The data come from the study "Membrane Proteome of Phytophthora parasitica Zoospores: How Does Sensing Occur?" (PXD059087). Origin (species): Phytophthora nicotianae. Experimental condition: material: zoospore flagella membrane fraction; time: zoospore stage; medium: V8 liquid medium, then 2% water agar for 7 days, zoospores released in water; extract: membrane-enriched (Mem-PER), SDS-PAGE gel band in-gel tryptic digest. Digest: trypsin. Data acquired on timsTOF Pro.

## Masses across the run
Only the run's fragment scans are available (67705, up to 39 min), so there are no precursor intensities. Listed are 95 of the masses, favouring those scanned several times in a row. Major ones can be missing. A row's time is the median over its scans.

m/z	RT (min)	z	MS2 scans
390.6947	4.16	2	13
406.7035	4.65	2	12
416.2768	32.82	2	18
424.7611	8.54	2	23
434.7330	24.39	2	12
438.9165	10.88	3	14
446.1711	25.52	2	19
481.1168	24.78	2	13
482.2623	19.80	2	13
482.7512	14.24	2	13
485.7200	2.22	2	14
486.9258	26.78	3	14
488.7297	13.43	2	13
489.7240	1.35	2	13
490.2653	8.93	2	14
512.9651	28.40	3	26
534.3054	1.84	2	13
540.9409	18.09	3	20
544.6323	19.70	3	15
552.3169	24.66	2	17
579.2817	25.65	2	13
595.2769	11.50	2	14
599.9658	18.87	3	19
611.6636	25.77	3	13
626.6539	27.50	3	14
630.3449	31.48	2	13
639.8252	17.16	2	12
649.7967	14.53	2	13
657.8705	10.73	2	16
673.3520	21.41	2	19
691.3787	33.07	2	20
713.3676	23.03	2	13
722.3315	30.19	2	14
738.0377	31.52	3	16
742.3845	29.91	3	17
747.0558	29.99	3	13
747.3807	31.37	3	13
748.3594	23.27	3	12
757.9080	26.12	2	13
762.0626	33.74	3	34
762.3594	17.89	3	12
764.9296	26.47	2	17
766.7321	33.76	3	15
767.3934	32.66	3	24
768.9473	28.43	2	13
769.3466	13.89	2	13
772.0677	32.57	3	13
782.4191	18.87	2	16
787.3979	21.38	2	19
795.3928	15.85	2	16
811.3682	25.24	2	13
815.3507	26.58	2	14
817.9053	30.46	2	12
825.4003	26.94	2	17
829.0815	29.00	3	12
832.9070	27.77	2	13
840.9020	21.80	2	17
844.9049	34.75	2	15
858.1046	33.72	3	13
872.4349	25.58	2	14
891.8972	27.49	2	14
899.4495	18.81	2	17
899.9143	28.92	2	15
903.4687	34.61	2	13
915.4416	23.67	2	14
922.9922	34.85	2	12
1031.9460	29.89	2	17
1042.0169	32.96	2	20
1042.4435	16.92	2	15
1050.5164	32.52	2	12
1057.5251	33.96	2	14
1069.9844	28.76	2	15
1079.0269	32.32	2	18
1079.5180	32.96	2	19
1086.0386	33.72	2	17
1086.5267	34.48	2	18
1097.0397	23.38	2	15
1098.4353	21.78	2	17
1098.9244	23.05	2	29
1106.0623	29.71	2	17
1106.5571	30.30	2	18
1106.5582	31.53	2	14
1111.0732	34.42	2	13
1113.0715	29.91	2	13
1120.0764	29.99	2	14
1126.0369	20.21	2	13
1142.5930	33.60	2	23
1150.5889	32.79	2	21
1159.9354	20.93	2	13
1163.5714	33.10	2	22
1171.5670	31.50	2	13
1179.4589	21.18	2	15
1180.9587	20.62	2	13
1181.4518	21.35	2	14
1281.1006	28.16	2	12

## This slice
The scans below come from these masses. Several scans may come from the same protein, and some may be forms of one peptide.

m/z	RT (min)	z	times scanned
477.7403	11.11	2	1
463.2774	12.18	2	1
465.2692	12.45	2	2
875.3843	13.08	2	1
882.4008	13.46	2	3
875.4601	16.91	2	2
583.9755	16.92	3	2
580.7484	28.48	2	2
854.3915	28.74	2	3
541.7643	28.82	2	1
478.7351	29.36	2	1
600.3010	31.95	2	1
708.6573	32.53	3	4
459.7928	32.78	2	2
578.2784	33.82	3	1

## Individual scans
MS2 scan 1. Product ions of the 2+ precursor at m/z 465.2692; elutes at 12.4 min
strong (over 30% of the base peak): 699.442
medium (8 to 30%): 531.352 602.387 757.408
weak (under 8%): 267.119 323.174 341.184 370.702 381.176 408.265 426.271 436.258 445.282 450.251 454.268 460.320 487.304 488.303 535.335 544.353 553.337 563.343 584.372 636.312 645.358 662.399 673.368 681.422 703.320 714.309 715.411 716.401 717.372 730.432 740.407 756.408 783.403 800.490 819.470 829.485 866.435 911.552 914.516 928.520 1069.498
Fragment matches:
531.35,y5
602.39,y6 +A
699.44,y7 +P
800.49,y8 +T
381.18,b4-18
341.18,int(TPAA)
454.27,int(PAATI)
553.34,int(PAATIV)
First choice: ETPAATIVK
P(correct): 99%

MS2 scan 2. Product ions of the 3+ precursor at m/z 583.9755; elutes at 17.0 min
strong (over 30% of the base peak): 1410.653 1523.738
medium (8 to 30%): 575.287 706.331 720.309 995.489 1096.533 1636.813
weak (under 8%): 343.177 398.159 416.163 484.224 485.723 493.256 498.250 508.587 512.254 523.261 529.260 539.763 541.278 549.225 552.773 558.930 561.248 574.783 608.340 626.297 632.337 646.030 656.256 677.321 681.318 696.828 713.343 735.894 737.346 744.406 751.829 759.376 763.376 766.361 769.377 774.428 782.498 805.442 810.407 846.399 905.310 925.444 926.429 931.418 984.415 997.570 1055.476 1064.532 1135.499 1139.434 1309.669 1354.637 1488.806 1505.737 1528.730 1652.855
Fragment matches:
769.38,y7
995.49,y9 +PE
498.25,y9^2
1096.53,y10 +T
677.32,y13^2 +GAE
1410.65,y14 +G
1523.74,y15 +I
508.59,y15^3
1636.81,y16 +L
539.76,y10-18^2
696.83,y14-18^2
1505.74,y15-18
810.41,y16-17^2
First choice: ILIGGAETPEGHEAVEK
P(correct): 90%

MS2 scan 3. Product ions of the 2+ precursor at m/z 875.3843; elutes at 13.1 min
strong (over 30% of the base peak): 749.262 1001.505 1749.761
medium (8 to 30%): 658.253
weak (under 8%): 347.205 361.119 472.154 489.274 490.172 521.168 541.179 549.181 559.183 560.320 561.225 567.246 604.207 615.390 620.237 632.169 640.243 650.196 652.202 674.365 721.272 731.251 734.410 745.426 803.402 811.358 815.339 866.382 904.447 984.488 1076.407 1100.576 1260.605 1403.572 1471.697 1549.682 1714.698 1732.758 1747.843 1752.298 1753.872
Fragment matches:
347.21,y3 +ATR
489.27,y5 +AA
560.32,y6 +A
674.37,y7 +N
803.40,y8 +E
904.45,y9 +T
1001.51,y10 +P
1100.58,y11 +V
1260.61,y12 +C[+57.0215]
1549.68,y14 +C[+57.0215]E
361.12,b3 +EAC[+57.0215]
650.20,b5 +EC[+57.0215]
749.26,b6 +V
1076.41,b9 +PTE
1403.57,b13
984.49,y10-17
472.15,b4-18
731.25,b6-18
721.27,a6
866.38,parent-18^2
1749.76,parent
549.18,int(C[+57.0215]EC[+57.0215]V)
First choice: EAC[+57.0215]EC[+57.0215]VPTENAAAATR
P(correct): 99%

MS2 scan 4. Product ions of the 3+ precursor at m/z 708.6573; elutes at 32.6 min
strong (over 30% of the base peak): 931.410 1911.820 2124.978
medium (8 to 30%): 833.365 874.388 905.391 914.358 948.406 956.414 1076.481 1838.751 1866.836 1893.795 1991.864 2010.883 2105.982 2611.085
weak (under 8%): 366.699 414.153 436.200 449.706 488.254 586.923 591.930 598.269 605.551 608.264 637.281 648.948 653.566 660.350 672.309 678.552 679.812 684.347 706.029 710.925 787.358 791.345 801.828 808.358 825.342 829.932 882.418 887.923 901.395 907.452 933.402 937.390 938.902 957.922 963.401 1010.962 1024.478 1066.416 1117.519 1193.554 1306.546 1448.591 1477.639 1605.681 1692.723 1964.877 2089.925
Fragment matches: nothing assigned
First choice: not identified

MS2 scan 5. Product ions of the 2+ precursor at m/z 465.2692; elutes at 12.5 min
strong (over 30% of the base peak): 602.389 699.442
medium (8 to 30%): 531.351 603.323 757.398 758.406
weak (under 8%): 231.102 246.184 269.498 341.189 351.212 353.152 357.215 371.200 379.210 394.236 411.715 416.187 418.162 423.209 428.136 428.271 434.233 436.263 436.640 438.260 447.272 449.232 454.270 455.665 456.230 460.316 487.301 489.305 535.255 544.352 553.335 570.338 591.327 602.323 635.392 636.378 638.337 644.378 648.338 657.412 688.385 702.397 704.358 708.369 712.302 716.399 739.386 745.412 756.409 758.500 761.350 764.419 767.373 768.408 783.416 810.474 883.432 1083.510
Same precursor as scan 1 and at about the same time. Shared peaks include that scan's y5, y6 and y7.
Fragment matches:
246.18,y2 +VK
460.32,y4 +TI
531.35,y5 +A
602.39,y6 +A
699.44,y7 +P
231.10,b2 +ET
783.42,b8
357.22,int(AATI)
454.27,int(PAATI)
553.34,int(PAATIV)
First choice: ETPAATIVK
P(correct): 99%

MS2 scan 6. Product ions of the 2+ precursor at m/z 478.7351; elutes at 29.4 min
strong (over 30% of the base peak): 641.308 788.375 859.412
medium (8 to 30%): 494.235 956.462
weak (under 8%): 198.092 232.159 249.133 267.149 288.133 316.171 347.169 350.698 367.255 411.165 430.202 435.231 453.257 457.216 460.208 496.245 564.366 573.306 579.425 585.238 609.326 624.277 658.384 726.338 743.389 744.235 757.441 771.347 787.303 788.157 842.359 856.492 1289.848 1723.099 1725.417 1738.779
Fragment matches:
347.17,y3 +DGR
494.24,y4 +F
641.31,y5 +F
788.38,y6 +F
859.41,y7 +A
430.20,y7^2
316.17,b3 +PAF
624.28,y5-17
771.35,y6-17
956.46,parent
First choice: PAFFFDGR
P(correct): 99%

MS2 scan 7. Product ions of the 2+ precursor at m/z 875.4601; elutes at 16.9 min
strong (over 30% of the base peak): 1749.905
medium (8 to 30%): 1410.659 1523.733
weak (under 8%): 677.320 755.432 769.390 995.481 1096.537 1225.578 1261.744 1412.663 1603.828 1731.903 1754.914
The same neutral mass as scan 2, in a different charge state and at about the same time. The peaks in common include scan 2's y7, y9, y10, y13^2, y14 and y15.
Fragment matches:
769.39,y7
995.48,y9 +PE
1096.54,y10 +T
1225.58,y11 +E
677.32,y13^2 +GA
1410.66,y14 +G
1523.73,y15 +I
755.43,b8
1603.83,b16
1749.91,parent
First choice: ILIGGAETPEGHEAVEK
P(correct): 99%

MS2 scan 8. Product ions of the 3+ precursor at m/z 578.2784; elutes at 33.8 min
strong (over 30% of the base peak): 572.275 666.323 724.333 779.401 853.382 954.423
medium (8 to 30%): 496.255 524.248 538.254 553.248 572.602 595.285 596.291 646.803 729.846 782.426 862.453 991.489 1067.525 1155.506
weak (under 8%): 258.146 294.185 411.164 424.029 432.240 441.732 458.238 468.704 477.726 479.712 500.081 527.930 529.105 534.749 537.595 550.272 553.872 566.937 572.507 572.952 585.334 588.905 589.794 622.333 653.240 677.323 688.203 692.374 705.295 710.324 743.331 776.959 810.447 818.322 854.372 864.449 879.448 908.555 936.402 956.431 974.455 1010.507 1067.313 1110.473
Fragment matches:
294.19,y2 +FK
538.25,y4 +DE
724.33,y5 +W
853.38,y6 +E
954.42,y7 +T
411.16,b4
524.25,b5 +I
595.29,b6 +A
666.32,b7 +A
779.40,b8 +L
596.29,y10-18^2
862.45,b9-18
991.49,b10-18
646.80,b12-18^2
496.26,a5
572.28,parent-18^3
572.60,parent-17^3
First choice: DSHAIAALTEWDEFK
P(correct): 99%

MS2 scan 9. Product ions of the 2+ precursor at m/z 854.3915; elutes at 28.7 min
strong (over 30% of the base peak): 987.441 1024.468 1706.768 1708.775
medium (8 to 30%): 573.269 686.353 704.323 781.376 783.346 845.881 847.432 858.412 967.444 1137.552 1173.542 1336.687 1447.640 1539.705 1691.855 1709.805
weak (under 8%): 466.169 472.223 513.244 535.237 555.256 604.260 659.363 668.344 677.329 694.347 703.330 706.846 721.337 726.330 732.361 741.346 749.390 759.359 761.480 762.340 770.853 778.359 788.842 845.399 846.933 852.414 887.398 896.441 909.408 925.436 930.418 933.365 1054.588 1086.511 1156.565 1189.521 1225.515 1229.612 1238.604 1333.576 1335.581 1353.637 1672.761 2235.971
Fragment matches:
726.33,y6
783.35,y7 +G
930.42,y8 +F
987.44,y9 +G
1086.51,y10 +V
1173.54,y11 +S
1333.58,y12 +C[+57.0215]
535.24,b4
721.34,b6 +SV
778.36,b7 +G
925.44,b8 +F
604.26,b5-18
703.33,b6-18
845.88,parent-17^2
First choice: FLNC[+57.0215]SVGFGGSC[+57.0215]FQK
P(correct): 99%

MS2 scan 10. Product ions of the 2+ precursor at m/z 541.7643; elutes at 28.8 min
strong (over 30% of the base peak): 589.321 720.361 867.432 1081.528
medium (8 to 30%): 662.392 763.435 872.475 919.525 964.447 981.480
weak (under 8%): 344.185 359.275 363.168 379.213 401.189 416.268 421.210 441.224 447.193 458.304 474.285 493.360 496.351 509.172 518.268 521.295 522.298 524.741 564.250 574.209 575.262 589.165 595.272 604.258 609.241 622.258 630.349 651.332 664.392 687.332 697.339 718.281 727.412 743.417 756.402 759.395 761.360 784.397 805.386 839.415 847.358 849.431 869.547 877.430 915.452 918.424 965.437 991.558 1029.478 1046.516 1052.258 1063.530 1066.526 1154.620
Fragment matches:
589.32,y5
720.36,y6 +M
867.43,y7 +F
981.48,y8 +N
363.17,b3 +TNF
609.24,b5 +MD
849.43,y7-18
964.45,y8-17
509.17,int(FMDD)
First choice: TNFMDDIVK
P(correct): 99%
Likely also present: YGVTGFPTLK [z=2] - b4 421.21, y6 662.39, y7 763.44, y9 919.53

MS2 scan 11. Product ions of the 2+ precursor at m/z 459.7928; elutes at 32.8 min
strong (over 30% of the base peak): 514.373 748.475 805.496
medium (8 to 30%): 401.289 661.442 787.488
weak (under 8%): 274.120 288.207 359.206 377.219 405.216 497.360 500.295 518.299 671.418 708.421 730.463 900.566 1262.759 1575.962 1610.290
Fragment matches:
288.21,y2 +IR
401.29,y3 +L
514.37,y4 +L
661.44,y5 +F
748.48,y6 +S
805.50,y7 +G
405.22,b4
518.30,b5 +L
730.46,y6-18
787.49,y7-18
377.22,a4
First choice: LGSFLLIR
P(correct): 99%

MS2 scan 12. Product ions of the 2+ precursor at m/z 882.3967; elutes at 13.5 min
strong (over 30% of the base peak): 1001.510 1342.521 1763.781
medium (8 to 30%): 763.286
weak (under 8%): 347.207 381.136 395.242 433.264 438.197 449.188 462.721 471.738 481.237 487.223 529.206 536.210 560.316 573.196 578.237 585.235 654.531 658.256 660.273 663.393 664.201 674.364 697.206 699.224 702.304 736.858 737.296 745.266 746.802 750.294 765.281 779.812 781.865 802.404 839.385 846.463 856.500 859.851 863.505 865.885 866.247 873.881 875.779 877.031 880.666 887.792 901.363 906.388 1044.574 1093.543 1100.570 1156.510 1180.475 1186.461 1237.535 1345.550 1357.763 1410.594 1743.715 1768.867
Fragment matches:
347.21,y3 +ATR
560.32,y6 +AAA
674.36,y7 +N
1001.51,y10 +PTE
1100.57,y11 +V
664.20,b5
763.29,b6 +V
745.27,b6-18
1186.46,b10-18
873.88,parent-17^2
1763.78,parent
First choice: EAC[+57.0215]EC[+71.0371]VPTENAAAATR
P(correct): 40%
Alternative assignments: something unlisted (confidence 60%)

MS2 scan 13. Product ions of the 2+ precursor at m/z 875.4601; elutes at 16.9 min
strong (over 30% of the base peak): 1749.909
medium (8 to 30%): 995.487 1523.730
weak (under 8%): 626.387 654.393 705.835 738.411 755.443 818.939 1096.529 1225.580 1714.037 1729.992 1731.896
The same precursor as scan 7 and at about the same time. The peaks in common include scan 7's b8, y9, y10, y11 and y15.
Fragment matches:
995.49,y9
1096.53,y10 +T
1225.58,y11 +E
705.84,y14^2 +GGA
1523.73,y15 +I
654.39,b7
755.44,b8 +T
1749.91,parent
First choice: ILIGGAETPEGHEAVEK
P(correct): 90%

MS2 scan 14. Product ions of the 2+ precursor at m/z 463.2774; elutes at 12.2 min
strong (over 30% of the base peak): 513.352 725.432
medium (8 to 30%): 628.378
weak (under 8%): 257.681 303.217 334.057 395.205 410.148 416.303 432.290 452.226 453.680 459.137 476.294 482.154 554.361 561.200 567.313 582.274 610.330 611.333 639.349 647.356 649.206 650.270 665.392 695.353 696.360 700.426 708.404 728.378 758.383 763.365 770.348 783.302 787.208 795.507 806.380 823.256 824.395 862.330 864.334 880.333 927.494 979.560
Fragment matches:
303.22,y2 +KR
416.30,y3 +I
513.35,y4 +P
628.38,y5 +D
725.43,y6 +P
708.40,y6-17
First choice: SIPDPIKR
P(correct): 99%

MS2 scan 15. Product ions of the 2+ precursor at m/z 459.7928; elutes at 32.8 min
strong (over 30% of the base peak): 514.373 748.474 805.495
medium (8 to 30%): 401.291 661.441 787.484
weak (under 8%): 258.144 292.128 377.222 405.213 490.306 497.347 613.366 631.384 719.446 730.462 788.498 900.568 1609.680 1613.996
Same precursor as scan 11 and at about the same time. Shared peaks include that scan's b4, y3, y4, y5, y6 and y7.
Fragment matches:
401.29,y3 +LIR
514.37,y4 +L
661.44,y5 +F
748.47,y6 +S
805.50,y7 +G
258.14,b3 +LGS
405.21,b4 +F
631.38,b6 +LL
497.35,y4-17
730.46,y6-18
787.48,y7-18
377.22,a4
292.13,int(GSF)
First choice: LGSFLLIR
P(correct): 99%

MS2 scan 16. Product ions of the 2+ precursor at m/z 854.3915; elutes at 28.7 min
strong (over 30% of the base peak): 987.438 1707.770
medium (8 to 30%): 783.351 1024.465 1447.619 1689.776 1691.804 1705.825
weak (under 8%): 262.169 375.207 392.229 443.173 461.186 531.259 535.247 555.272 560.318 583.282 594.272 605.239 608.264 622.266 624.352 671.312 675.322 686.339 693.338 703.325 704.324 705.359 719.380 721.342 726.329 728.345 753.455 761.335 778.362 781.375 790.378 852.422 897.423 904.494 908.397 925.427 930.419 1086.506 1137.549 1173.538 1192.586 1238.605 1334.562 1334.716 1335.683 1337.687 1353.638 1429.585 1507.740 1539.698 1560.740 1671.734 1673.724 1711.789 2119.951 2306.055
The same precursor as scan 9 and at about the same time. Shared peaks include scan 9's b7, b8, y6, y7, y8, y9, y10 and y11.
Fragment matches:
726.33,y6
783.35,y7 +G
930.42,y8 +F
987.44,y9 +G
1086.51,y10 +V
1173.54,y11 +S
1447.62,y13 +NC[+57.0215]
375.21,b3 +FLN
622.27,b5 +C[+57.0215]S
721.34,b6 +V
778.36,b7 +G
925.43,b8 +F
535.25,y10-17^2
1429.59,y13-18
605.24,b5-17
703.33,b6-18
704.32,b6-17
761.34,b7-17
908.40,b8-17
594.27,a5
693.34,a6
1707.77,parent
461.19,int(NC[+57.0215]SV)
First choice: FLNC[+57.0215]SVGFGGSC[+57.0215]FQK
P(correct): 99%

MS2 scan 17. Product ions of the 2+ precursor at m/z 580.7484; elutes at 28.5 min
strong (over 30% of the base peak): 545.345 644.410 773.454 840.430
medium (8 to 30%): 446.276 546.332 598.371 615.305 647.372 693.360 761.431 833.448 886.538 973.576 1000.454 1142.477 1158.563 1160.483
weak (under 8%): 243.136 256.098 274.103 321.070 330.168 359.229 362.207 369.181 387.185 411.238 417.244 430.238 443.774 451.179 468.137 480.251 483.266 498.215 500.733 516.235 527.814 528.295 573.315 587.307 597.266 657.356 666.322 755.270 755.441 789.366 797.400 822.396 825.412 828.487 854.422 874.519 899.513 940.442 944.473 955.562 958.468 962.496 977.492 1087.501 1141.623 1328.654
Fragment matches:
417.24,y3 +LER
693.36,y5 +FE
840.43,y6 +F
1000.45,y7 +C[+57.0215]
500.73,y7^2
321.07,b2 +C[+57.0215]C[+57.0215]
468.14,b3 +F
1160.48,parent
First choice: C[+57.0215]C[+57.0215]FFELER
P(correct): 98%

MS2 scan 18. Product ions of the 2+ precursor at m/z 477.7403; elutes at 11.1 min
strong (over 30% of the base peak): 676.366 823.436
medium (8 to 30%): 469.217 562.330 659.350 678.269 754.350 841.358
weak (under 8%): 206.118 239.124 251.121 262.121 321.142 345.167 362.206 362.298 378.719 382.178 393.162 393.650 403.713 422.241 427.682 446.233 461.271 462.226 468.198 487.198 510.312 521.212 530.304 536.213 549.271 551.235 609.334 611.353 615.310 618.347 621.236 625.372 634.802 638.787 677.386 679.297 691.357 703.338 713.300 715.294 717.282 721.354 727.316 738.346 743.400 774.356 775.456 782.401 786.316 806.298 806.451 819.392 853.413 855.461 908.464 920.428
Fragment matches:
362.21,y3 +TNK
461.27,y4 +V
676.37,y6 +NT
823.44,y7 +F
393.16,b3 +MFN
403.71,y7-17^2
251.12,a2
262.12,int(FN)
First choice: MFNTVTNK
P(correct): 99%

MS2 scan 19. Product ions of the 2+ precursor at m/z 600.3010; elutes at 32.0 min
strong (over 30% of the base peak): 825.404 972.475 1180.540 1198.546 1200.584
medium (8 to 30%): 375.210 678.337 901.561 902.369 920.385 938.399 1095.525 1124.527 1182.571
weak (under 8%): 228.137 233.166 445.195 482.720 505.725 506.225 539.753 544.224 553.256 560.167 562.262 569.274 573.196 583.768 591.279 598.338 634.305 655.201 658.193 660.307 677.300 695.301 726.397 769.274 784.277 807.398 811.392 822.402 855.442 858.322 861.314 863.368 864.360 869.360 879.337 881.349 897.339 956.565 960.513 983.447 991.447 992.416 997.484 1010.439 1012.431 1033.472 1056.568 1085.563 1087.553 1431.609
Fragment matches:
678.34,y6
825.40,y7 +F
972.48,y8 +F
1085.56,y9 +L
228.14,b2 +NL
375.21,b3 +F
807.40,y7-18
445.20,int(TDLD)
First choice: NLFFSTDLDK
P(correct): 55%
Alternative assignments: something unlisted (confidence 45%)

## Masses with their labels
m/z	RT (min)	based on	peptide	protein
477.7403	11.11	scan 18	MFNTVTNK	UDP-glucose 6-dehydrogenase (W2JY69)
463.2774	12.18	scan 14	SIPDPIKR	Uncharacterized protein (A0A0W8CJ04)
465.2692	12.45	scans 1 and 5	ETPAATIVK	UDP-glucose 6-dehydrogenase (W2JY69)
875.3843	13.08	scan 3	EAC[+57.0215]EC[+57.0215]VPTENAAAATR	Phospholipase A2 (W2NYS0)
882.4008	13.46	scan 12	EAC[+57.0215]EC[+71.0371]VPTENAAAATR (only a guess)	Phospholipase A2 (W2NYS0), if the peptide is right
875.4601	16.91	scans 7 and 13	ILIGGAETPEGHEAVEK	UDP-glucose 6-dehydrogenase (W2JY69)
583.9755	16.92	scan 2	ILIGGAETPEGHEAVEK	UDP-glucose 6-dehydrogenase (W2JY69)
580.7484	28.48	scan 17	C[+57.0215]C[+57.0215]FFELER	Uncharacterized protein (A0A0W8CJ04)
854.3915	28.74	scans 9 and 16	FLNC[+57.0215]SVGFGGSC[+57.0215]FQK	UDP-glucose 6-dehydrogenase (W2JY69)
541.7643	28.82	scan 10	TNFMDDIVK	Phospholipase A2 (W2NYS0)
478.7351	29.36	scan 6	PAFFFDGR	UDP-glucose 6-dehydrogenase (W2JY69)
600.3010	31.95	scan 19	NLFFSTDLDK (uncertain)	UDP-glucose 6-dehydrogenase (W2JY69), if the peptide is right
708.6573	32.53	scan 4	unlabelled	-
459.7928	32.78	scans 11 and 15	LGSFLLIR	Uncharacterized protein (A0A0W8CJ04)
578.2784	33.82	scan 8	DSHAIAALTEWDEFK	UDP-glucose 6-dehydrogenase (W2JY69)

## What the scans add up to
- Scans 1, 2, 5, 6, 7, 8, 9, 13, 16 and 18: 6 peptides of UDP-glucose 6-dehydrogenase (AM587_10016301, W2JY69). These scans cover residues 179-195, 266-280, 323-330, 348-356, 410-424 and 438-445 of its 475 residues. Scan 19 may belong here too.
- Scans 3 and 10: 2 peptides of Phospholipase A2 (L914_03661, W2NYS0). These scans cover residues 166-181 and 236-244 of its 271 residues. Scan 12 may belong here too.
- Scans 11, 14, 15 and 17: 3 peptides of Uncharacterized protein (AM587_10013498, A0A0W8CJ04). These scans cover residues 79-86 and 276-291 of its 319 residues.